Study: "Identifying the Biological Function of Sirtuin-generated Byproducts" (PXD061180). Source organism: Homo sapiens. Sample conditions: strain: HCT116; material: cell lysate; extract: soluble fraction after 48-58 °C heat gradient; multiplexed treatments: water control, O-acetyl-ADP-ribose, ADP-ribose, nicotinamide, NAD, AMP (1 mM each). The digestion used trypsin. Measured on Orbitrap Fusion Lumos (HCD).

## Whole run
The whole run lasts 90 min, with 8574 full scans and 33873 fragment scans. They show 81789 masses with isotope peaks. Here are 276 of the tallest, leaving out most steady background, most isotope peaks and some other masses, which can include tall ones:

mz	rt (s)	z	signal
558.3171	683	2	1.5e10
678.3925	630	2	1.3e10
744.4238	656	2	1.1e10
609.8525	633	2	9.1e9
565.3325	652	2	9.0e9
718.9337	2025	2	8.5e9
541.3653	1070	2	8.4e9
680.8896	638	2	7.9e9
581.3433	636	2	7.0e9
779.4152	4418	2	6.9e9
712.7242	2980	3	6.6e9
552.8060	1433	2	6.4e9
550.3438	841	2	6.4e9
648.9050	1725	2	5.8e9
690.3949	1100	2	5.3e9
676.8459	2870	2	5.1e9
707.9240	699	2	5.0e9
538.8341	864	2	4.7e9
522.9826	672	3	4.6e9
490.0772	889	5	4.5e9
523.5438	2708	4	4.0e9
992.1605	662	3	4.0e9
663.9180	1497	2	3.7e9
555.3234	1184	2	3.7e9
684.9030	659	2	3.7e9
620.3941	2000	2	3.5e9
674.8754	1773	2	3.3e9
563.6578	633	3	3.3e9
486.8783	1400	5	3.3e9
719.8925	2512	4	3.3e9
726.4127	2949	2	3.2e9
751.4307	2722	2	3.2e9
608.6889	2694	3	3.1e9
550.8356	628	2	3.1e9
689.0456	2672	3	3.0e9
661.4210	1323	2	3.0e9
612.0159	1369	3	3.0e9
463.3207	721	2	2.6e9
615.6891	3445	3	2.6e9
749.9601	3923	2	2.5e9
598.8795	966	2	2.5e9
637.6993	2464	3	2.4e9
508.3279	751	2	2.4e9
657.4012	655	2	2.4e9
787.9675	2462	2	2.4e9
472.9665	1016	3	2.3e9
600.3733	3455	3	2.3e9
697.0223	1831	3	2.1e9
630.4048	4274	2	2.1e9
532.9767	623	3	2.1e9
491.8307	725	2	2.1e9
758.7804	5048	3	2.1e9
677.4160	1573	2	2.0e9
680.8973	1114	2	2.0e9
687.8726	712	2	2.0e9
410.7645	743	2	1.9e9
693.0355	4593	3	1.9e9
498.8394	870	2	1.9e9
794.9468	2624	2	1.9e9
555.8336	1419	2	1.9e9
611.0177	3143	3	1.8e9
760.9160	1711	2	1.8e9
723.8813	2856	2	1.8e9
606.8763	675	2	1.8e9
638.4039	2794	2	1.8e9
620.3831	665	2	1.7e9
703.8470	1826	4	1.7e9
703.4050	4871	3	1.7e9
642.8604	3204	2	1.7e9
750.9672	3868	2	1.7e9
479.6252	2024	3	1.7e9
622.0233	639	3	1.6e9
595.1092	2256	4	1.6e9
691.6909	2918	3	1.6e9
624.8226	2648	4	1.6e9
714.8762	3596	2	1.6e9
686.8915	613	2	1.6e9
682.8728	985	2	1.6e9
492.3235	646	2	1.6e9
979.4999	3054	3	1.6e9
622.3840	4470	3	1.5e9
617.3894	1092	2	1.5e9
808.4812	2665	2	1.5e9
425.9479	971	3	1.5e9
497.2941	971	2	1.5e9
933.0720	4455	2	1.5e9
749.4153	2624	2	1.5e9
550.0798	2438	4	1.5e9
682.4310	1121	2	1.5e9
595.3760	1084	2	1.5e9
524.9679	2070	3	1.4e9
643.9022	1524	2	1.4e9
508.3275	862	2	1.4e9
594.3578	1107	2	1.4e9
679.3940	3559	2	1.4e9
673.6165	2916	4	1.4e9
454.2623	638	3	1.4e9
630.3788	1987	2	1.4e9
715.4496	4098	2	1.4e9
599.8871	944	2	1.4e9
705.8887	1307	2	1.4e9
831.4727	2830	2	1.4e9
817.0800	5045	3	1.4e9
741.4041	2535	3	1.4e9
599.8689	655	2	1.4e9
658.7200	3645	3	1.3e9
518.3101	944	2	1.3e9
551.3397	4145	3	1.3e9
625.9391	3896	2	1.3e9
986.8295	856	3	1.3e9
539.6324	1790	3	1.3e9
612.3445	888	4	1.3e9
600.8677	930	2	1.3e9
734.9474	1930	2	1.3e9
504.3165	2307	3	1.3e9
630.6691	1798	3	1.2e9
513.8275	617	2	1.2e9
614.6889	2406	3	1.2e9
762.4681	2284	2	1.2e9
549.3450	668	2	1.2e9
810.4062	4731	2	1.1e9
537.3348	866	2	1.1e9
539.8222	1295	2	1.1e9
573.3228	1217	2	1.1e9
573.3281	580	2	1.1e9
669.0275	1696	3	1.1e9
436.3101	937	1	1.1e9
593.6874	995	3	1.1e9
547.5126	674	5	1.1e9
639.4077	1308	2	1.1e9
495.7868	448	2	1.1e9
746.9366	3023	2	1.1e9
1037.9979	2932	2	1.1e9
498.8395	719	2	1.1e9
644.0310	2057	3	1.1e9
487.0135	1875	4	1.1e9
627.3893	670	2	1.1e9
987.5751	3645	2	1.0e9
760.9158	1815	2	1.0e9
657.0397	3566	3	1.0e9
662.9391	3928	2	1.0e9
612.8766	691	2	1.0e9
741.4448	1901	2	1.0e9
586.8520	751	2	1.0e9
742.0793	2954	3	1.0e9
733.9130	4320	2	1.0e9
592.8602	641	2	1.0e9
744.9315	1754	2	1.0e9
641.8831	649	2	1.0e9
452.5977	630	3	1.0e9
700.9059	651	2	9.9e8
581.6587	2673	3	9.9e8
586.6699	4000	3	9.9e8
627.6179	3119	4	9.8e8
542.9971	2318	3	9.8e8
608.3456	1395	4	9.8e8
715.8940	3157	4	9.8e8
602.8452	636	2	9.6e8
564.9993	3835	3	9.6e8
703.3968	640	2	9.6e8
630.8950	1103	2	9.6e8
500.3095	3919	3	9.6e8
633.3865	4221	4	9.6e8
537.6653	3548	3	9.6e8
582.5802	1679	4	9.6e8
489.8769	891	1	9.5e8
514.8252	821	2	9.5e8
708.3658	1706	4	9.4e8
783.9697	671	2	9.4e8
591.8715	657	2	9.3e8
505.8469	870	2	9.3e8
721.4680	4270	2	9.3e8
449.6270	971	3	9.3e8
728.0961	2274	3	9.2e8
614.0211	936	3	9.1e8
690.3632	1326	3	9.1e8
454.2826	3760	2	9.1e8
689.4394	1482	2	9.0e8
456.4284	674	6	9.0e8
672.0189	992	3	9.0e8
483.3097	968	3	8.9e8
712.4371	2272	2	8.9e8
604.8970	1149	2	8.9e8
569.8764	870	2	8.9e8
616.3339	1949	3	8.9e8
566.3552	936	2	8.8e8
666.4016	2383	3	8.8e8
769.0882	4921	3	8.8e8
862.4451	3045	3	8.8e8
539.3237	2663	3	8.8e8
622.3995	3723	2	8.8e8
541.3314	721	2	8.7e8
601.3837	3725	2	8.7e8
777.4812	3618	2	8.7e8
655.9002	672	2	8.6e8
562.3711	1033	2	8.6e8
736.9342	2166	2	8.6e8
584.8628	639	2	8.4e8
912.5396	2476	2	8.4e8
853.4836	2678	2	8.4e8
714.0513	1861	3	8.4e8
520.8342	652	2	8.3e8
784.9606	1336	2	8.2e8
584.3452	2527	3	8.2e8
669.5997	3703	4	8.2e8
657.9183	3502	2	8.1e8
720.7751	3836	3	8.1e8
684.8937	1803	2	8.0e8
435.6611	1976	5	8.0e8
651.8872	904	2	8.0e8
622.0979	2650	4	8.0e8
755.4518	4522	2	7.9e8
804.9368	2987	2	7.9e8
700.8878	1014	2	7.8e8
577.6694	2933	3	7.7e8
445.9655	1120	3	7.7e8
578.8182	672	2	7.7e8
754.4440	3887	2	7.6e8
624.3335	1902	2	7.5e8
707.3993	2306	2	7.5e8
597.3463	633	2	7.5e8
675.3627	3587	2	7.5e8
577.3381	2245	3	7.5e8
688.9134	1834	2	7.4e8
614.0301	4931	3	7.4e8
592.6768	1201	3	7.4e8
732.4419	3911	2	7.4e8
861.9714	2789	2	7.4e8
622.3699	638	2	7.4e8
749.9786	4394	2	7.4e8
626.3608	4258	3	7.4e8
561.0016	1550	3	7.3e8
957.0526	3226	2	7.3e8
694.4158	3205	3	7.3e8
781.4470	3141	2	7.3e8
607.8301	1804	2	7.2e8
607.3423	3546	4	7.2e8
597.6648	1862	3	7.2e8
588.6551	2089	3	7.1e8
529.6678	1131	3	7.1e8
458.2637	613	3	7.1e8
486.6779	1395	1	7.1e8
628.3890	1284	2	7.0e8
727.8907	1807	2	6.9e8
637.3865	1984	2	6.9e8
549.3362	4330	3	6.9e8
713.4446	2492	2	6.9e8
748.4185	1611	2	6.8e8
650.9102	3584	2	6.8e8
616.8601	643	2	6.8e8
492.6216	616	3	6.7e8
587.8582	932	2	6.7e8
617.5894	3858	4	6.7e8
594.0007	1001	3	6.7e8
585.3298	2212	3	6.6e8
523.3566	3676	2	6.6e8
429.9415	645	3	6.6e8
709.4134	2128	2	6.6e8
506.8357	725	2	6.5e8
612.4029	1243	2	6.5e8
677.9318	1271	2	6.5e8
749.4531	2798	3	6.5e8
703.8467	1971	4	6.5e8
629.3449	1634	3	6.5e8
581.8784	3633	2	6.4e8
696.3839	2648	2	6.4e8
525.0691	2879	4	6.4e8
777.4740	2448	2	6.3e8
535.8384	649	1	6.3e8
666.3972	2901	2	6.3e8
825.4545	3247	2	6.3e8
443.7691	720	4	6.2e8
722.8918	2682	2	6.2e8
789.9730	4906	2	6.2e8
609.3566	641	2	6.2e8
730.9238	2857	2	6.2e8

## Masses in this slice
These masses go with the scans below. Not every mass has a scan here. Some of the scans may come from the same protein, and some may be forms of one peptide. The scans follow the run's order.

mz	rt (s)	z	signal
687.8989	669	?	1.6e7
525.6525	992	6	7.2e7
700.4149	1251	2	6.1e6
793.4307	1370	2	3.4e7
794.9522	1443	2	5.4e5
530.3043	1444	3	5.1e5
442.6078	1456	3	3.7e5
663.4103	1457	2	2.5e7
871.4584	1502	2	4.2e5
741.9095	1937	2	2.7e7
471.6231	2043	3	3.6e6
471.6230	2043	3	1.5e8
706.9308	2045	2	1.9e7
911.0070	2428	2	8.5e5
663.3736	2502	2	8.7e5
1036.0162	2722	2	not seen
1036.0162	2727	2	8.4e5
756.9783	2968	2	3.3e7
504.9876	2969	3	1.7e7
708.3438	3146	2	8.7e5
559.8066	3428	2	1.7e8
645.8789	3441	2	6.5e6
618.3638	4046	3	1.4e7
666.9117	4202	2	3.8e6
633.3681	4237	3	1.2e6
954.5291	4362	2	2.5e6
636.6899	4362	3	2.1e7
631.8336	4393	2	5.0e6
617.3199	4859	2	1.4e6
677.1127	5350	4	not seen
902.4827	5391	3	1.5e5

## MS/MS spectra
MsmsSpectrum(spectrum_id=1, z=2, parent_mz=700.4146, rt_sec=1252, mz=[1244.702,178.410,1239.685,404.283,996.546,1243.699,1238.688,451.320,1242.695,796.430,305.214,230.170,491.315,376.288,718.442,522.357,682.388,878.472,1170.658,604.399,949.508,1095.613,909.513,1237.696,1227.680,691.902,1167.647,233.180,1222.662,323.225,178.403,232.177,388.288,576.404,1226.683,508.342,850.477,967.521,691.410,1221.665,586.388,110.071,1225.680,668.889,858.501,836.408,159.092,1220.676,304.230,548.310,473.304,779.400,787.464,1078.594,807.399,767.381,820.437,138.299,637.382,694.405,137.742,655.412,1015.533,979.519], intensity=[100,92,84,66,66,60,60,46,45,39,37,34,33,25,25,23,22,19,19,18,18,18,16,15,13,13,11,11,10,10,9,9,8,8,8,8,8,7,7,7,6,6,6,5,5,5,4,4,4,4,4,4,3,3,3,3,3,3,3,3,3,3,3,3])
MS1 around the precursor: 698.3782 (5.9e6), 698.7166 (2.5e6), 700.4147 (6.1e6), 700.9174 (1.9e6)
Top candidate: (+304.21)-VSINC(+57.02)AK(+304.21) (0.99)
Interpreted peaks: 451.320: y(1) +K(+304.21), 522.357: y(2) +A, 682.388: y(3) +C(+57.02), 796.430: y(4) +N, 909.513: y(5) +I, 996.546: y(6) +S, 404.283: b(1) +(+304.21)-V, 491.315: b(2) +S, 604.399: b(3) +I, 718.442: b(4) +N, 878.472: b(5) +C(+57.02), 949.508: b(6) +A, 779.400: y(4)-NH3, 979.519: y(6)-NH3, 473.304: b(2)-H2O, 586.388: b(3)-H2O, 376.288: a(1), 576.404: a(3), 850.477: a(5), 691.410: prec-H2O++, 691.902: prec-NH3++, 305.214: cleaved tag

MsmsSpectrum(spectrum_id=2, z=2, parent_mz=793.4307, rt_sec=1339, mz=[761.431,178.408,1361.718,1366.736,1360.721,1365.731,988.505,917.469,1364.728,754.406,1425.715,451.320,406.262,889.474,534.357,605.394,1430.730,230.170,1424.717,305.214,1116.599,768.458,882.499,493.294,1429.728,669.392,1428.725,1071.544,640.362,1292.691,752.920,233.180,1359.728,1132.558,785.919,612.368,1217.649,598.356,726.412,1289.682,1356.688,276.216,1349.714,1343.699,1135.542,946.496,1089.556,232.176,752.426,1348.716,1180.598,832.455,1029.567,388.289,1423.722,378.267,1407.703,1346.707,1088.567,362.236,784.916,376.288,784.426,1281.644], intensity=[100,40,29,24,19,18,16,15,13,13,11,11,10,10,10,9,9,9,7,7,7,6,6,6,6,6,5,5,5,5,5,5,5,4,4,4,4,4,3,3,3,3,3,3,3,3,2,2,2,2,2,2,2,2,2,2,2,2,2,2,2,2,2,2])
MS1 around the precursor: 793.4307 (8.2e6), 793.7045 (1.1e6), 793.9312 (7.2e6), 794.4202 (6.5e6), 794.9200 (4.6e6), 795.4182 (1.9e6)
Top candidate: (+304.21)-TSFNYAM(+15.99)K(+304.21) (0.99)
Interpreted peaks: 451.320: y(1) +K(+304.21), 598.356: y(2) +M(+15.99), 669.392: y(3) +A, 832.455: y(4) +Y, 946.496: y(5) +N, 1180.598: y(7) +SF, 406.262: b(1) +(+304.21)-T, 493.294: b(2) +S, 640.362: b(3) +F, 754.406: b(4) +N, 917.469: b(5) +Y, 988.505: b(6) +A, 1135.542: b(7) +M(+15.99), 534.357: y(2)-CH4SO, 605.394: y(3)-CH4SO, 768.458: y(4)-CH4SO, 882.499: y(5)-CH4SO, 1029.567: y(6)-CH4SO, 1116.599: y(7)-CH4SO, 1071.544: b(7)-CH4SO, 378.267: a(1), 612.368: a(3), 726.412: a(4), 889.474: a(5), 761.431: prec-CH4SO++, 784.426: prec-H2O++, 784.916: prec-NH3++, 305.214: cleaved tag

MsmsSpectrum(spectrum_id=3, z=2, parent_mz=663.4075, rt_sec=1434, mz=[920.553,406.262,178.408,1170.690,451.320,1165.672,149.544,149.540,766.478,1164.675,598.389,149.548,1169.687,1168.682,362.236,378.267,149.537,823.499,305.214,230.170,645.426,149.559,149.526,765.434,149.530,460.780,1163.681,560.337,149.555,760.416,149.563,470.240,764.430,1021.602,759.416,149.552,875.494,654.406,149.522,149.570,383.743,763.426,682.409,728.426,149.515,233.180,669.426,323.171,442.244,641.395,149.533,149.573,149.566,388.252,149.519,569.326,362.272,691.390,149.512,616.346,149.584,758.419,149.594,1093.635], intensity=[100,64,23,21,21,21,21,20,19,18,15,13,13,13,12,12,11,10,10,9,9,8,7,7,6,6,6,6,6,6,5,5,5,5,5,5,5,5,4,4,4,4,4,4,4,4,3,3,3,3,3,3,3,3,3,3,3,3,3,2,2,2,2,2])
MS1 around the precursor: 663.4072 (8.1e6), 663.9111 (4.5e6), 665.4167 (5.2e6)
Top candidate: (+304.21)-TPGPAFK(+304.21) (0.99)
Interpreted peaks: 451.320: y(1) +K(+304.21), 598.389: y(2) +F, 669.426: y(3) +A, 766.478: y(4) +P, 383.743: y(4)++, 823.499: y(5) +G, 920.553: y(6) +P, 460.780: y(6)++, 406.262: b(1) +(+304.21)-T, 560.337: b(3) +PG, 728.426: b(5) +PA, 875.494: b(6) +F, 378.267: a(1), 654.406: prec-H2O++, 323.171: int(PGPA), 470.240: int(PGPAF), 305.214: cleaved tag

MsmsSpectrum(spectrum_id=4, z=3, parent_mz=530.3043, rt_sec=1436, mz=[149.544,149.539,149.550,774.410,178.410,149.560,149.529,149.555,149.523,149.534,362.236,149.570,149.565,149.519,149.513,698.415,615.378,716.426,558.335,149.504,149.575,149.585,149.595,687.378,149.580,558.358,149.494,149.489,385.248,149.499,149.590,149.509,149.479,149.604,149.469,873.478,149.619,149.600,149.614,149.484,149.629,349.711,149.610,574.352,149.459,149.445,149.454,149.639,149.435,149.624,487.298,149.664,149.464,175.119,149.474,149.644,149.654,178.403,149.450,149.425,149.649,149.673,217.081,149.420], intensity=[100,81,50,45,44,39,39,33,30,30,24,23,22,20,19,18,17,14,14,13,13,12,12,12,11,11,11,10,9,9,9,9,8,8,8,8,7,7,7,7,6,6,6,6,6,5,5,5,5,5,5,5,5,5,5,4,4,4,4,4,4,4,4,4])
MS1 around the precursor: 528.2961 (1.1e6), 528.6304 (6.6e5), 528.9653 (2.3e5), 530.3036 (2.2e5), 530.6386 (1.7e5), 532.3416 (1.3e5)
Top candidate: (+304.21)-GPVGTVSEAQLAR (0.99)
Interpreted peaks: 175.119: y(1) +R, 487.298: y(4) +QLA, 558.335: y(5) +A, 687.378: y(6) +E, 774.410: y(7) +S, 873.478: y(8) +V, 362.236: b(1) +(+304.21)-G, 558.358: b(3) +PV, 615.378: b(4) +G, 716.426: b(5) +T, 698.415: b(5)-H2O

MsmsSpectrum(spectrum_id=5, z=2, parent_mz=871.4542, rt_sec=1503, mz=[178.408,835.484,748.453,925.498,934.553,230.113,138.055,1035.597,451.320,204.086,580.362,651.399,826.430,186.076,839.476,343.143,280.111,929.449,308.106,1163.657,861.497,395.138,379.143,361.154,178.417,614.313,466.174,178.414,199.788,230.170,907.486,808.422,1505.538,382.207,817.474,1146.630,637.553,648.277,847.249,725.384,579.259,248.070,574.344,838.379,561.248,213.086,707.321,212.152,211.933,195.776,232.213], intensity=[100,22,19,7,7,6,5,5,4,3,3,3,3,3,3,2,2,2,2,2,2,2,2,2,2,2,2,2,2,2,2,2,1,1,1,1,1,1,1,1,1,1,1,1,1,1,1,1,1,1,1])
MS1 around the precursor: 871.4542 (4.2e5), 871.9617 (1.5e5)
Top candidate: LSC(+57.02)FAQTVSPAEK(+304.21) (0.90)
Interpreted peaks: 451.320: y(1) +K(+304.21), 580.362: y(2) +E, 651.399: y(3) +A, 748.453: y(4) +P, 835.484: y(5) +S, 934.553: y(6) +V, 1035.597: y(7) +T, 1163.657: y(8) +Q, 361.154: b(3) +LSC(+57.02), 579.259: b(5) +FA, 707.321: b(6) +Q, 817.474: y(5)-H2O, 1146.630: y(8)-NH3, 343.143: b(3)-H2O, 561.248: b(5)-H2O, 379.143: int(C(+57.02)FA), 395.138: int(SC(+57.02)F), 466.174: int(SC(+57.02)FA)

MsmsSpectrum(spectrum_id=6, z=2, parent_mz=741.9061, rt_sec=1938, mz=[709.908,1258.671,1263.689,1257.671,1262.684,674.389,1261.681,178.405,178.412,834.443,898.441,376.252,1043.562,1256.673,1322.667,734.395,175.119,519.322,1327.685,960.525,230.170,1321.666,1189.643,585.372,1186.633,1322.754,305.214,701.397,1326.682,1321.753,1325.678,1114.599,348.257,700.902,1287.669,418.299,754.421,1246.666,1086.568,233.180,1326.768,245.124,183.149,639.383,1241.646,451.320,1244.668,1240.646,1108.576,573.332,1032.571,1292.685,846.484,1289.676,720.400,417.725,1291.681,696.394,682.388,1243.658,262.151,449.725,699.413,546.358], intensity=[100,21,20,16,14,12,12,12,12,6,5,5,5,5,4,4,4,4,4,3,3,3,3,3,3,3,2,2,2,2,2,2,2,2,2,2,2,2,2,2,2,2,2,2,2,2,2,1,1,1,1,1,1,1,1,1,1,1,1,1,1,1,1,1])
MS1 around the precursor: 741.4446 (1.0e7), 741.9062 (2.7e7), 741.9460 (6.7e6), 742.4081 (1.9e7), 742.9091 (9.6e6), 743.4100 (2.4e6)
Top candidate: (+304.21)-AM(+15.99)NFNPIISR (0.90)
Interpreted peaks: 175.119: y(1) +R, 262.151: y(2) +S, 585.372: y(5) +PII, 699.413: y(6) +N, 846.484: y(7) +F, 960.525: y(8) +N, 376.252: b(1) +(+304.21)-A, 898.441: b(5), 1108.576: b(7) +PI, 245.124: y(2)-NH3, 682.388: y(6)-NH3, 1043.562: y(9)-CH4SO, 573.332: b(3)-CH4SO, 720.400: b(4)-CH4SO, 834.443: b(5)-CH4SO, 348.257: a(1), 709.908: prec-CH4SO++, 305.214: cleaved tag

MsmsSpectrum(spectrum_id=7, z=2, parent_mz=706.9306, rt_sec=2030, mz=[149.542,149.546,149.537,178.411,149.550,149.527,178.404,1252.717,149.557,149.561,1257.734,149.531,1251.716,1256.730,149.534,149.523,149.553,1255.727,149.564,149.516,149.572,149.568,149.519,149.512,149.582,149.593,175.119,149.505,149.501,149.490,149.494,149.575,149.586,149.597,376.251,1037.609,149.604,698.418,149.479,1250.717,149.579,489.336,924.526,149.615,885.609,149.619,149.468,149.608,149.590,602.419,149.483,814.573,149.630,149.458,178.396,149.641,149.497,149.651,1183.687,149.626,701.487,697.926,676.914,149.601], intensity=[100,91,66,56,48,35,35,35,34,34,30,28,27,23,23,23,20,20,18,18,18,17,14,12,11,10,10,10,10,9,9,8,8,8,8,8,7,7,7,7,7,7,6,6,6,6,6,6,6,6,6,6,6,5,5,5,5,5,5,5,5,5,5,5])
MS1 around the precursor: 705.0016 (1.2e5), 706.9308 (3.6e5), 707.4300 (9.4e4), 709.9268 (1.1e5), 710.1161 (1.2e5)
Top candidate: (+304.21)-ALIVLAHSER (0.90)
Interpreted peaks: 175.119: y(1) +R, 924.526: y(8), 1037.609: y(9) +L, 376.251: b(1) +(+304.21)-A, 489.336: b(2) +L, 602.419: b(3) +I, 701.487: b(4) +V, 814.573: b(5) +L, 885.609: b(6) +A, 697.926: prec-H2O++, 698.418: prec-NH3++

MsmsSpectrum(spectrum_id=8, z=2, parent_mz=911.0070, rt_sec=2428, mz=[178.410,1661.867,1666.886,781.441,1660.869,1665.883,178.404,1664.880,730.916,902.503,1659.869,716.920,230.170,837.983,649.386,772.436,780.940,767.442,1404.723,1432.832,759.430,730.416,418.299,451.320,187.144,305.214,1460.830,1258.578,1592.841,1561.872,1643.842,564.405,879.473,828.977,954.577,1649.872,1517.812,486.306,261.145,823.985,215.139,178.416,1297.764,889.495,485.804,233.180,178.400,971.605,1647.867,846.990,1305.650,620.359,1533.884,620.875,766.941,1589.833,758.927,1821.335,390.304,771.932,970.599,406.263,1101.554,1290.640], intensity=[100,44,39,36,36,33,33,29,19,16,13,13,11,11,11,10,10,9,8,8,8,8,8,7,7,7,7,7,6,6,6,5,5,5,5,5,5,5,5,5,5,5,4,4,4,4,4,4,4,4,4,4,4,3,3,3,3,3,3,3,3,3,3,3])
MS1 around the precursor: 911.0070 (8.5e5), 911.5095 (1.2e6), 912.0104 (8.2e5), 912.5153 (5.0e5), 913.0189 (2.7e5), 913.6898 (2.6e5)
Top candidate: (+304.21)-LVARPEPATGYTLE (0.30) / none of these (0.70)
Interpreted peaks: 261.145: y(2) +LE, 418.299: b(1) +(+304.21)-L, 970.599: b(6), 730.416: b(11)++, 780.940: b(12)++ +T, 771.932: b(12)-H2O++, 390.304: a(1), 902.503: prec-NH3++, 305.214: cleaved tag

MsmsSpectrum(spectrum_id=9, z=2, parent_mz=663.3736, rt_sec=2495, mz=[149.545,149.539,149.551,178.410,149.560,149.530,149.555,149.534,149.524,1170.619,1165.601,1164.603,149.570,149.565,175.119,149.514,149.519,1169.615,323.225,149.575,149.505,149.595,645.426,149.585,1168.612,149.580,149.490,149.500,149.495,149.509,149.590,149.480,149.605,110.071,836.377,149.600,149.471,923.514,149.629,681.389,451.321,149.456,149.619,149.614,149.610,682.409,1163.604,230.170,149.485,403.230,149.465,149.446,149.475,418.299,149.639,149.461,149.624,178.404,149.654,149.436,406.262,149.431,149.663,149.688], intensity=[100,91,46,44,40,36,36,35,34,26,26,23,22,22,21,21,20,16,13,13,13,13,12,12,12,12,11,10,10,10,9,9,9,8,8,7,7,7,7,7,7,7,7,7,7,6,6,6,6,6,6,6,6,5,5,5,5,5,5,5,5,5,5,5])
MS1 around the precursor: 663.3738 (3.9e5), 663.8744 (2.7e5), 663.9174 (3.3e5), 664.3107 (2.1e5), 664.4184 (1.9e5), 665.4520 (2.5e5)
Top candidate: (+304.21)-TFQLEIDR (0.30) / none of these (0.70)
Interpreted peaks: 175.119: y(1) +R, 403.230: y(3) +ID, 406.262: b(1) +(+304.21)-T, 681.389: b(3) +FQ, 923.514: b(5) +LE

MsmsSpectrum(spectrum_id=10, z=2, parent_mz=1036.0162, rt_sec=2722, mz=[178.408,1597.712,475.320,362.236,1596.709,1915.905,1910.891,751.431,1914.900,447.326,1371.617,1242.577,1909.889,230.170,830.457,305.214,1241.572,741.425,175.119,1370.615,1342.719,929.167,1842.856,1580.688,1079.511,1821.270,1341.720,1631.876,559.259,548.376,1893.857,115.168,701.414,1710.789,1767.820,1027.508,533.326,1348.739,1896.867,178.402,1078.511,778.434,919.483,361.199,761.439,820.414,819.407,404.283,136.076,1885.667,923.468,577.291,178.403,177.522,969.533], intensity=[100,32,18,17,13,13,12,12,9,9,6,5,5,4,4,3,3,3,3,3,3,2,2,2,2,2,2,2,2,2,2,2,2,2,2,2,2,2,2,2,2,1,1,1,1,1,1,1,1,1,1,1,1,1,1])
Top candidate: (+304.21)-GIPEEYC(+57.02)VSGVNTWR (0.99)
Interpreted peaks: 175.119: y(1) +R, 361.199: y(2) +W, 819.407: y(7), 1078.511: y(9) +C(+57.02)V, 1241.572: y(10) +Y, 1370.615: y(11) +E, 1596.709: y(13) +PE, 362.236: b(1) +(+304.21)-G, 475.320: b(2) +I, 701.414: b(4) +PE, 830.457: b(5) +E, 559.259: y(4)-NH3, 447.326: a(2), 1027.508: prec-NH3++, 136.076: imm Y, 305.214: cleaved tag, 820.414: y(7) iso1

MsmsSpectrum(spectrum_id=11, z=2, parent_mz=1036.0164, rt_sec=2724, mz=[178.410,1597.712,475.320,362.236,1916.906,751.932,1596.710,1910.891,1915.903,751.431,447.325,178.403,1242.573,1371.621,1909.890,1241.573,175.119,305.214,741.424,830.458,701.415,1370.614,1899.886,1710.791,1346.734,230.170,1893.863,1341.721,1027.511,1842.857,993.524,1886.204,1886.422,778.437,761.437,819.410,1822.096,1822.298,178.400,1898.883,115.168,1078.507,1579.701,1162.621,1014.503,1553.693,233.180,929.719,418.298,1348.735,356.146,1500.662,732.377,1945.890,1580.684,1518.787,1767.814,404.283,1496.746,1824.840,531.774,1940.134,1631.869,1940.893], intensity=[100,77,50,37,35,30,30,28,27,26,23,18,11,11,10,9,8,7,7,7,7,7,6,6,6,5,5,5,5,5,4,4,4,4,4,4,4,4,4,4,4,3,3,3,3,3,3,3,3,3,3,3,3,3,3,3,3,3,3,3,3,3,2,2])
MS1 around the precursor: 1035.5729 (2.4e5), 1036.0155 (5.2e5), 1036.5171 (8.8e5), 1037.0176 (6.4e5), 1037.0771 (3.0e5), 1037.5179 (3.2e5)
Same precursor as scan 10 and at about the same time. The peaks in common include scan 10's b(4), b(5), y(1), y(7), y(9), y(10), y(11) and y(13).
Top candidate: (+304.21)-GIPEEYC(+57.02)VSGVNTWR (0.99)
Interpreted peaks: 175.119: y(1) +R, 732.377: y(6), 819.410: y(7) +S, 1078.507: y(9) +C(+57.02)V, 1241.573: y(10) +Y, 1370.614: y(11) +E, 1596.710: y(13) +PE, 362.236: b(1) +(+304.21)-G, 475.320: b(2) +I, 701.415: b(4) +PE, 830.458: b(5) +E, 993.524: b(6) +Y, 447.325: a(2), 1027.511: prec-NH3++, 356.146: int(PEE), 305.214: cleaved tag, 1242.573: y(10) iso1

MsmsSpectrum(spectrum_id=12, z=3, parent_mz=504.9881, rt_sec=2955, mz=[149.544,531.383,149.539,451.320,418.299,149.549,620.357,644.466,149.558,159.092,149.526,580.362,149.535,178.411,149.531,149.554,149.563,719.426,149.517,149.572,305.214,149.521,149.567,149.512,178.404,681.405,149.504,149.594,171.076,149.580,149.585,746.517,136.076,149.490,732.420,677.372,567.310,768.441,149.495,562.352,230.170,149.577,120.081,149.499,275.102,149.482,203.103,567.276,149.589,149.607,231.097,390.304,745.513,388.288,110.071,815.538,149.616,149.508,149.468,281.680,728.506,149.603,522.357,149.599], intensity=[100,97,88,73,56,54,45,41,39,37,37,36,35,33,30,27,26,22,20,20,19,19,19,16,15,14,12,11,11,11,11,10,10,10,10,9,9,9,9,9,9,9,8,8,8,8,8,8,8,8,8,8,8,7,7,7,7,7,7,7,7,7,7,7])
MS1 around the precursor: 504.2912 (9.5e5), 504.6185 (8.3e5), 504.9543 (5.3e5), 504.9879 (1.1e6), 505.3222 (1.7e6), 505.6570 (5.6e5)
Top candidate: (+304.21)-LLLTSTEK(+304.21) (0.99)
Interpreted peaks: 451.320: y(1) +K(+304.21), 580.362: y(2) +E, 681.405: y(3) +T, 768.441: y(4) +S, 418.299: b(1) +(+304.21)-L, 531.383: b(2) +L, 644.466: b(3) +L, 745.513: b(4) +T, 562.352: y(2)-H2O, 281.680: y(2)-H2O++, 390.304: a(1), 305.214: cleaved tag

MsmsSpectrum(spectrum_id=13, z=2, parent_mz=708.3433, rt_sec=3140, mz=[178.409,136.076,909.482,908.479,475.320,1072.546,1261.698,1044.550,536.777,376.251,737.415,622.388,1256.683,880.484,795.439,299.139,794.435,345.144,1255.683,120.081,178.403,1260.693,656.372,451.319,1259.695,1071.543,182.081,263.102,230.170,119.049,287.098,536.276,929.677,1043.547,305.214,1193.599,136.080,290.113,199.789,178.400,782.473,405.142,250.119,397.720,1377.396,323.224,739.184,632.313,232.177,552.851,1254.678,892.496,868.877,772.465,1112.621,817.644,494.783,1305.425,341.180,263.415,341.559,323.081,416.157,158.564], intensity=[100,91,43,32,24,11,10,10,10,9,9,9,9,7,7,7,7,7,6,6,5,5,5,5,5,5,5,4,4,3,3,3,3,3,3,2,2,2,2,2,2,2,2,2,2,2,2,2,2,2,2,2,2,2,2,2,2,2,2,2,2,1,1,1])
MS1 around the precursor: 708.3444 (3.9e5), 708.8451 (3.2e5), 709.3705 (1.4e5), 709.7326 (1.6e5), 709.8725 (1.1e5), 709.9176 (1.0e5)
Top candidate: (+304.21)-AVFDGNYYY (0.99)
Interpreted peaks: 182.081: y(1) +Y, 345.144: y(2) +Y, 376.251: b(1) +(+304.21)-A, 475.320: b(2) +V, 622.388: b(3) +F, 737.415: b(4) +D, 794.435: b(5) +G, 908.479: b(6) +N, 1071.543: b(7) +Y, 880.484: a(6), 1043.547: a(7), 287.098: int(DGN), 120.081: imm F, 136.076: imm Y, 305.214: cleaved tag

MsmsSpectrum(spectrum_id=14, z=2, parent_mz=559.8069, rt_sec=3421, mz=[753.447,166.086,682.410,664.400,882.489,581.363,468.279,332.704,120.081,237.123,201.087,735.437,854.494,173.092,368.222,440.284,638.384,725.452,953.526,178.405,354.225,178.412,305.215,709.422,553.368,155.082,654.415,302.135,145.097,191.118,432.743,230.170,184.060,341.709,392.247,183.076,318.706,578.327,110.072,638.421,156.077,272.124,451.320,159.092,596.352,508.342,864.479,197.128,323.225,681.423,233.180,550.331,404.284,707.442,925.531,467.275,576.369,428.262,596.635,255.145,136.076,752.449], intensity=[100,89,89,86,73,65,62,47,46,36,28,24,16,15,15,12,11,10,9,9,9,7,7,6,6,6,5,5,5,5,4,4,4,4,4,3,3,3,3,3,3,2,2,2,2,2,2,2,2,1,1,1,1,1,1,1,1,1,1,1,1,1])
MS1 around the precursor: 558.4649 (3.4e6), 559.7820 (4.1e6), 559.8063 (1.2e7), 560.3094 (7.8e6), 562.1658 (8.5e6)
Top candidate: (+304.21)-YLTAEAF (0.99)
Interpreted peaks: 166.086: y(1) +F, 237.123: y(2) +A, 468.279: b(1) +(+304.21)-Y, 581.363: b(2) +L, 682.410: b(3) +T, 753.447: b(4) +A, 882.489: b(5) +E, 953.526: b(6) +A, 664.400: b(3)-H2O, 735.437: b(4)-H2O, 864.479: b(5)-H2O, 440.284: a(1), 553.368: a(2), 654.415: a(3), 725.452: a(4), 854.494: a(5), 925.531: a(6), 145.097: int(TA-CO), 155.082: int(TA-H2O), 173.092: int(TA), 183.076: int(AE-H2O), 201.087: int(AE), 272.124: int(AEA), 302.135: int(TAE), 120.081: imm F, 136.076: imm Y, 305.215: cleaved tag

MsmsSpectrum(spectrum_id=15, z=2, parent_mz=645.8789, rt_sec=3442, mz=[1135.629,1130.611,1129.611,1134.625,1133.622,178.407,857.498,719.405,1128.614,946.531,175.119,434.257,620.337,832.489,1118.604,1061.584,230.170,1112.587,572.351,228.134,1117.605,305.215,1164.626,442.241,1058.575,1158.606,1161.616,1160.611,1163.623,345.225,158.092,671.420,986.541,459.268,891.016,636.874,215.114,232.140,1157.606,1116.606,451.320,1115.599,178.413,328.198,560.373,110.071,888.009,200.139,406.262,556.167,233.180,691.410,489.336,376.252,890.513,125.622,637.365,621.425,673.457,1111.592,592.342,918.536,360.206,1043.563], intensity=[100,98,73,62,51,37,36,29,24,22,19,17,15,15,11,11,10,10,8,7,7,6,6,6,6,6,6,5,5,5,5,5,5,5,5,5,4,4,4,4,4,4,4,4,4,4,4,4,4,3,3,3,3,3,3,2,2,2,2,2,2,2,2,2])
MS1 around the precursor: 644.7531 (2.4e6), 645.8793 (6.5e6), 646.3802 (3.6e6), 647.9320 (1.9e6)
Top candidate: (+304.21)-EWVLNIGR (0.99)
Interpreted peaks: 175.119: y(1) +R, 232.140: y(2) +G, 345.225: y(3) +I, 459.268: y(4) +N, 572.351: y(5) +L, 671.420: y(6) +V, 857.498: y(7) +W, 434.257: b(1) +(+304.21)-E, 620.337: b(2) +W, 719.405: b(3) +V, 832.489: b(4) +L, 946.531: b(5) +N, 158.092: y(1)-NH3, 215.114: y(2)-NH3, 328.198: y(3)-NH3, 442.241: y(4)-NH3, 406.262: a(1), 592.342: a(2), 691.410: a(3), 918.536: a(5), 636.874: prec-H2O++, 637.365: prec-NH3++, 305.215: cleaved tag

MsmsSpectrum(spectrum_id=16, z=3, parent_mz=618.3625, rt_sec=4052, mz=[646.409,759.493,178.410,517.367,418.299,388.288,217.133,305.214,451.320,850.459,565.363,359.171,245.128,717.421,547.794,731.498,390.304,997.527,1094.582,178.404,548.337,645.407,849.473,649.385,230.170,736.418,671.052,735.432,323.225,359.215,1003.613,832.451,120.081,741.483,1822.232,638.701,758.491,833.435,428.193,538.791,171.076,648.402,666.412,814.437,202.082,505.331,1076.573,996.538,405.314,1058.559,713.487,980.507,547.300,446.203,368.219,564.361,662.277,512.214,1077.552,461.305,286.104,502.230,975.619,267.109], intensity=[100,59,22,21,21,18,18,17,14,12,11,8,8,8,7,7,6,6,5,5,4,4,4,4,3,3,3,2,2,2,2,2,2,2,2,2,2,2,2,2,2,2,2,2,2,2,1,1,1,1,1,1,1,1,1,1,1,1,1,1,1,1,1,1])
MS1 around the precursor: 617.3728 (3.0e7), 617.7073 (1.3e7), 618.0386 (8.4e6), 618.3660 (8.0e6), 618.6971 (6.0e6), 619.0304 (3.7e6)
Top candidate: none found

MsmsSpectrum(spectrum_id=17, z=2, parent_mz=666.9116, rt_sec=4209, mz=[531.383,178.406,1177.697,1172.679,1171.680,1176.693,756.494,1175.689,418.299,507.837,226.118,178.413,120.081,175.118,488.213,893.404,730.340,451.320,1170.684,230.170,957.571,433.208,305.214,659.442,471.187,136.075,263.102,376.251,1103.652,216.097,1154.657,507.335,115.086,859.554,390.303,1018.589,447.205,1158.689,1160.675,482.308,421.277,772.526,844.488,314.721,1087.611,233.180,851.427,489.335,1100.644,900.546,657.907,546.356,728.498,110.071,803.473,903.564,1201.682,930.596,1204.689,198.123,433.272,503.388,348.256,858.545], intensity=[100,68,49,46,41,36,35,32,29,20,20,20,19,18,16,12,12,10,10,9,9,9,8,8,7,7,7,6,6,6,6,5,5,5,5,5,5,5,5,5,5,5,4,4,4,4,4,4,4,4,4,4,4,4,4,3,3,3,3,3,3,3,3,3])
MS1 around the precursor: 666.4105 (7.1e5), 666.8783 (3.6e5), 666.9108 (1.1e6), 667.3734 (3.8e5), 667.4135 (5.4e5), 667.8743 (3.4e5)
Top candidate: (+304.21)-ALGLLSAVER (0.90)
Interpreted peaks: 175.118: y(1) +R, 844.488: y(8), 957.571: y(9) +L, 376.251: b(1) +(+304.21)-A, 489.335: b(2) +L, 546.356: b(3) +G, 659.442: b(4) +L, 772.526: b(5) +L, 859.554: b(6) +S, 930.596: b(7) +A, 348.256: a(1), 657.907: prec-H2O++, 305.214: cleaved tag

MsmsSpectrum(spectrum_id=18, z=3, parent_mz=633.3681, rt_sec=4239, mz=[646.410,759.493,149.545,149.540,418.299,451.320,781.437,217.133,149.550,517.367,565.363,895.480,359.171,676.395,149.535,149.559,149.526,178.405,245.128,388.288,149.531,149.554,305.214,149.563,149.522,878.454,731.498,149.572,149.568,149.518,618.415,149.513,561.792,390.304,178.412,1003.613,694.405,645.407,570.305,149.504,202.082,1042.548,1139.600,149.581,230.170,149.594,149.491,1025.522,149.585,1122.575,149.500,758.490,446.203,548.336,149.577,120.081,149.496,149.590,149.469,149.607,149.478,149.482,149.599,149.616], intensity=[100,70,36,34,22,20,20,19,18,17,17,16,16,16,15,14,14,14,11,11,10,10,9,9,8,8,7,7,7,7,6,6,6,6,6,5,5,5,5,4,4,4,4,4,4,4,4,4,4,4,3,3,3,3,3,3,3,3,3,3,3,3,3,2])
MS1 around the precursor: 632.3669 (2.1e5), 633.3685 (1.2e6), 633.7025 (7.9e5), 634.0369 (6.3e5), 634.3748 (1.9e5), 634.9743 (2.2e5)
Top candidate: (+304.21)-IVEIPFNST(+27.99)NK(+304.21) (0.85) / none of these (0.15)
Interpreted peaks: 451.320: y(1) +K(+304.21), 565.363: y(2) +N, 694.405: y(3) +T(+27.99), 781.437: y(4) +S, 895.480: y(5) +N, 1042.548: y(6) +F, 1139.600: y(7) +P, 570.305: y(7)++, 418.299: b(1) +(+304.21)-I, 517.367: b(2) +V, 646.410: b(3) +E, 759.493: b(4) +I, 1003.613: b(6) +PF, 548.336: y(2)-NH3, 676.395: y(3)-H2O, 878.454: y(5)-NH3, 1025.522: y(6)-NH3, 1122.575: y(7)-NH3, 561.792: y(7)-NH3++, 390.304: a(1), 618.415: a(3), 731.498: a(4), 202.082: int(NS), 217.133: int(PF-CO), 245.128: int(PF), 359.171: int(PFN), 446.203: int(PFNS), 120.081: imm F, 305.214: cleaved tag

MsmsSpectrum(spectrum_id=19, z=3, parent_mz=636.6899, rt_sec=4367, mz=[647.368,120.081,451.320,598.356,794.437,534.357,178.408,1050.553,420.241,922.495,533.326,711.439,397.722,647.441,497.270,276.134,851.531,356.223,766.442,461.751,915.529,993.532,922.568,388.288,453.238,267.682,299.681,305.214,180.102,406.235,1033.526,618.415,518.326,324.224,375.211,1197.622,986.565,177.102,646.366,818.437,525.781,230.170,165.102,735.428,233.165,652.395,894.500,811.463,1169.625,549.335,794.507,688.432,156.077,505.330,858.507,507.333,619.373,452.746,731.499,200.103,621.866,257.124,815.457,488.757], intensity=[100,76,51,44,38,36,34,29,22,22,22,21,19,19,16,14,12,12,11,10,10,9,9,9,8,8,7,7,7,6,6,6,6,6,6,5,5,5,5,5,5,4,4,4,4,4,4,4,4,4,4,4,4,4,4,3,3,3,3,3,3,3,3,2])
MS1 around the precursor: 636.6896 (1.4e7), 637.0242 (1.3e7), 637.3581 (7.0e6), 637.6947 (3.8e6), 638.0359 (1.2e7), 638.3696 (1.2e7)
Top candidate: (+304.21)-DLNFQAGFLM(+15.99)K(+304.21) (0.99)
Interpreted peaks: 451.320: y(1) +K(+304.21), 598.356: y(2) +M(+15.99), 299.681: y(2)++, 711.439: y(3) +L, 356.223: y(3)++, 858.507: y(4) +F, 915.529: y(5) +G, 986.565: y(6) +A, 420.241: b(1) +(+304.21)-D, 533.326: b(2) +L, 647.368: b(3) +N, 794.437: b(4) +F, 922.495: b(5) +Q, 993.532: b(6) +A, 1050.553: b(7) +G, 1197.622: b(8) +F, 534.357: y(2)-CH4SO, 267.682: y(2)-CH4SO++, 647.441: y(3)-CH4SO, 324.224: y(3)-CH4SO++, 794.507: y(4)-CH4SO, 851.531: y(5)-CH4SO, 922.568: y(6)-CH4SO, 1033.526: b(7)-NH3, 505.330: a(2), 619.373: a(3), 766.442: a(4), 894.500: a(5), 1169.625: a(8), 200.103: int(QA), 257.124: int(QAG), 276.134: int(FQ), 120.081: imm F, 305.214: cleaved tag

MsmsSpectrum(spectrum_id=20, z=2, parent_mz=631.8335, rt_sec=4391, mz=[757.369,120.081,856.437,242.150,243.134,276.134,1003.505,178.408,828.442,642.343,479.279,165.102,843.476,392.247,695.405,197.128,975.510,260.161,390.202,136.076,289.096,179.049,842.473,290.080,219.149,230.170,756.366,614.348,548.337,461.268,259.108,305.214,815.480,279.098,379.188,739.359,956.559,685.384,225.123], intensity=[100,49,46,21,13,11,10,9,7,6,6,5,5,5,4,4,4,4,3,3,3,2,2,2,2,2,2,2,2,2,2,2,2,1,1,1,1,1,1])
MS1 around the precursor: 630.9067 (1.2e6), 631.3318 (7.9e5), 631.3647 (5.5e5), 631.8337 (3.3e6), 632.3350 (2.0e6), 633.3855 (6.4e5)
Top candidate: (+304.21)-SSYDVFQL (0.99)
Interpreted peaks: 260.161: y(2) +QL, 392.247: b(1) +(+304.21)-S, 479.279: b(2) +S, 642.343: b(3) +Y, 757.369: b(4) +D, 856.437: b(5) +V, 1003.505: b(6) +F, 242.150: y(2)-H2O, 243.134: y(2)-NH3, 390.202: y(3)-NH3, 461.268: b(2)-H2O, 739.359: b(4)-H2O, 614.348: a(3), 828.442: a(5), 975.510: a(6), 276.134: int(FQ), 279.098: int(YD), 120.081: imm F, 136.076: imm Y, 305.214: cleaved tag

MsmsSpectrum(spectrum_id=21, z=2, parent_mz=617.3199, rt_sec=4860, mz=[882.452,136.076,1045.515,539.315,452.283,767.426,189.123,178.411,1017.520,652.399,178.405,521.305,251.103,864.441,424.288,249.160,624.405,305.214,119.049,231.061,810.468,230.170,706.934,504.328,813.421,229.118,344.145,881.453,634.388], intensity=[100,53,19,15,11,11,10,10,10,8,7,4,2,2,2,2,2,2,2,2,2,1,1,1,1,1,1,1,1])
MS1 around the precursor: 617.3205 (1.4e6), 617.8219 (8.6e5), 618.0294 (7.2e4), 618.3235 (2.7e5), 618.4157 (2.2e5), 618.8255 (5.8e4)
Top candidate: (+304.21)-FSLDDYLG (0.99)
Interpreted peaks: 189.123: y(2) +LG, 452.283: b(1) +(+304.21)-F, 539.315: b(2) +S, 652.399: b(3) +L, 767.426: b(4) +D, 882.452: b(5) +D, 1045.515: b(6) +Y, 521.305: b(2)-H2O, 634.388: b(3)-H2O, 864.441: b(5)-H2O, 424.288: a(1), 624.405: a(3), 1017.520: a(6), 229.118: int(LD), 231.061: int(DD), 344.145: int(LDD), 136.076: imm Y, 305.214: cleaved tag

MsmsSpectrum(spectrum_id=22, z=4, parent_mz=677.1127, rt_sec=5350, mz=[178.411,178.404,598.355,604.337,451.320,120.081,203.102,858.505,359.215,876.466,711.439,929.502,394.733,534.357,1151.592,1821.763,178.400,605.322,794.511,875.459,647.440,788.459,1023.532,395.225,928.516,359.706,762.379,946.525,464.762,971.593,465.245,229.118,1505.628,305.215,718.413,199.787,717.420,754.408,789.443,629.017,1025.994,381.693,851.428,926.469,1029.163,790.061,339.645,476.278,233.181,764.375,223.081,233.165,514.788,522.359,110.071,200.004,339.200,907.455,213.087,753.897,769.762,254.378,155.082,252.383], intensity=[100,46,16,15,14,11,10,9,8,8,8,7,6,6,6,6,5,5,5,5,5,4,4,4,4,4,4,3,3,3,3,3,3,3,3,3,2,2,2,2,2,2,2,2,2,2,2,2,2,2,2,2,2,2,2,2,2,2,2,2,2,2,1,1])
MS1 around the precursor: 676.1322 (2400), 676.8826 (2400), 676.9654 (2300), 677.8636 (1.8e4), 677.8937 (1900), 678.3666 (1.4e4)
Top candidate: (+304.21)-NGQLAASVETAGDSELFLM(+15.99)K(+304.21) (0.99)
Interpreted peaks: 451.320: y(1) +K(+304.21), 598.355: y(2) +M(+15.99), 711.439: y(3) +L, 858.505: y(4) +F, 971.593: y(5) +L, 476.278: b(2) +(+304.21)-NG, 604.337: b(3) +Q, 717.420: b(4) +L, 788.459: b(5) +A, 946.525: b(7) +AS, 534.357: y(2)-CH4SO, 647.440: y(3)-CH4SO, 794.511: y(4)-CH4SO, 928.516: b(7)-H2O, 929.502: b(7)-NH3, 120.081: imm F, 305.215: cleaved tag

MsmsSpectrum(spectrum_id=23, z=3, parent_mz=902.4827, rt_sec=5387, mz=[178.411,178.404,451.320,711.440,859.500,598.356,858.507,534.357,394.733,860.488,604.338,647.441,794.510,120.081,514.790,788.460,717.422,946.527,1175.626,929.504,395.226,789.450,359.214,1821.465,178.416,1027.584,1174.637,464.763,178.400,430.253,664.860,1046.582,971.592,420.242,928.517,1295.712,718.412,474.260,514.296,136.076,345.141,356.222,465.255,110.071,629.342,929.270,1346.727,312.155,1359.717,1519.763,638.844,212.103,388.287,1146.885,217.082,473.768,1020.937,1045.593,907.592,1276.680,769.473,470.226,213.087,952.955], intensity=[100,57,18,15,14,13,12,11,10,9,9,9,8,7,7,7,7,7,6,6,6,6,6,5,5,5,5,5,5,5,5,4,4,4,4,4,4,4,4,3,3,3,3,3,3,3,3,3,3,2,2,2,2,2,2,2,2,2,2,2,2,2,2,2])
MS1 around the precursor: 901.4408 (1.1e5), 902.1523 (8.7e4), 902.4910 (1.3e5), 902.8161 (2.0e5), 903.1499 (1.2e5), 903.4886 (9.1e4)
Same neutral mass as scan 22, in a different charge state. Recurring here: scan 22's b(4), b(5), b(7), y(1), y(2), y(3), y(4) and y(5).
Top candidate: (+304.21)-NGQLAASVETAGDSELFLM(+15.99)K(+304.21) (0.99)
Interpreted peaks: 451.320: y(1) +K(+304.21), 598.356: y(2) +M(+15.99), 711.440: y(3) +L, 356.222: y(3)++, 858.507: y(4) +F, 971.592: y(5) +L, 1359.717: y(9), 604.338: b(3) +(+304.21)-NGQ, 717.422: b(4) +L, 788.460: b(5) +A, 859.500: b(6) +A, 946.527: b(7) +S, 1045.593: b(8) +V, 1174.637: b(9) +E, 1346.727: b(11) +TA, 534.357: y(2)-CH4SO, 647.441: y(3)-CH4SO, 794.510: y(4)-CH4SO, 907.592: y(5)-CH4SO, 1295.712: y(9)-CH4SO, 928.517: b(7)-H2O, 929.504: b(7)-NH3, 1027.584: b(8)-H2O, 345.141: int(TAGD), 120.081: imm F

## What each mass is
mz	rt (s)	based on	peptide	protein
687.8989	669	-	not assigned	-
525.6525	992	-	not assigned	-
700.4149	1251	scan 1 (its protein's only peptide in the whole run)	(+304.21)-VSINC(+57.02)AK(+304.21)	OSBPL10 (rests on one peptide)
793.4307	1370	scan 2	(+304.21)-TSFNYAM(+15.99)K(+304.21)	NQO1
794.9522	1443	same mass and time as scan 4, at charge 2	(+304.21)-GPVGTVSEAQLAR	MYOF
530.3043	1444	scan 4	(+304.21)-GPVGTVSEAQLAR	MYOF
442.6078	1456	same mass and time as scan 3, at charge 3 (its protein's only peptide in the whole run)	(+304.21)-TPGPAFK(+304.21)	ESS2 (rests on one peptide)
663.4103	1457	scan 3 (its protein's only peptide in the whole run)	(+304.21)-TPGPAFK(+304.21)	ESS2 (rests on one peptide)
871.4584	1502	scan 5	LSC(+57.02)FAQTVSPAEK(+304.21)	FSCN1
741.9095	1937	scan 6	(+304.21)-AM(+15.99)NFNPIISR	NQO1
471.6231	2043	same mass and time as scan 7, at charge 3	(+304.21)-ALIVLAHSER	NQO1
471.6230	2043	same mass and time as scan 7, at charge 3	(+304.21)-ALIVLAHSER	NQO1
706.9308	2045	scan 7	(+304.21)-ALIVLAHSER	NQO1
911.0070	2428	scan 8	(+304.21)-LVARPEPATGYTLE (only a guess)	FSCN1, if the peptide is right
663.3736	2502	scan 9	(+304.21)-TFQLEIDR (only a guess)	FSCN1, if the peptide is right
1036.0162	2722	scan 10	(+304.21)-GIPEEYC(+57.02)VSGVNTWR	MYOF
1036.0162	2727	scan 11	(+304.21)-GIPEEYC(+57.02)VSGVNTWR	MYOF
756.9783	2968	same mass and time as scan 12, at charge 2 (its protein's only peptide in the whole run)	(+304.21)-LLLTSTEK(+304.21)	TRMT10C (rests on one peptide)
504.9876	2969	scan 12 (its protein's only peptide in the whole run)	(+304.21)-LLLTSTEK(+304.21)	TRMT10C (rests on one peptide)
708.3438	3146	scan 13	(+304.21)-AVFDGNYYY	MYOF
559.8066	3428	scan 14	(+304.21)-YLTAEAF	FSCN1
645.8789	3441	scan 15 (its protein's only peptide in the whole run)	(+304.21)-EWVLNIGR	THAP3 (rests on one peptide)
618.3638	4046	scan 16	not assigned	-
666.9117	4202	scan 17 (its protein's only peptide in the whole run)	(+304.21)-ALGLLSAVER	DENND4B (rests on one peptide)
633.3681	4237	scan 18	(+304.21)-IVEIPFNST(+27.99)NK(+304.21)	ATP1A1
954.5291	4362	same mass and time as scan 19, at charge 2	(+304.21)-DLNFQAGFLM(+15.99)K(+304.21)	NQO1
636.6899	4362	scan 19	(+304.21)-DLNFQAGFLM(+15.99)K(+304.21)	NQO1
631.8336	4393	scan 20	(+304.21)-SSYDVFQL	FSCN1
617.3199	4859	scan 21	(+304.21)-FSLDDYLG	MYOF
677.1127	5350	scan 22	(+304.21)-NGQLAASVETAGDSELFLM(+15.99)K(+304.21)	FSCN1
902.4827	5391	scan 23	(+304.21)-NGQLAASVETAGDSELFLM(+15.99)K(+304.21)	FSCN1

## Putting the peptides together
- Scans 2, 6, 7 and 19: 4 peptides of NAD(P)H dehydrogenase [quinone] 1 (NQO1, P15559). These scans cover residues 6-23, 44-53 and 230-240 of its 274 residues.
- Scans 4, 10, 11, 13 and 21: 4 peptides of Myoferlin (MYOF, Q9NZM1). These scans cover residues 168-180, 622-630, 1654-1668 and 1893-1900 of its 2061 residues.
- Scans 5, 14, 20, 22 and 23: 4 peptides of Fascin (FSCN1, Q16658). These scans cover residues 23-29, 119-131, 360-379 and 409-416 of its 493 residues. Scans 8 and 9 may belong here too.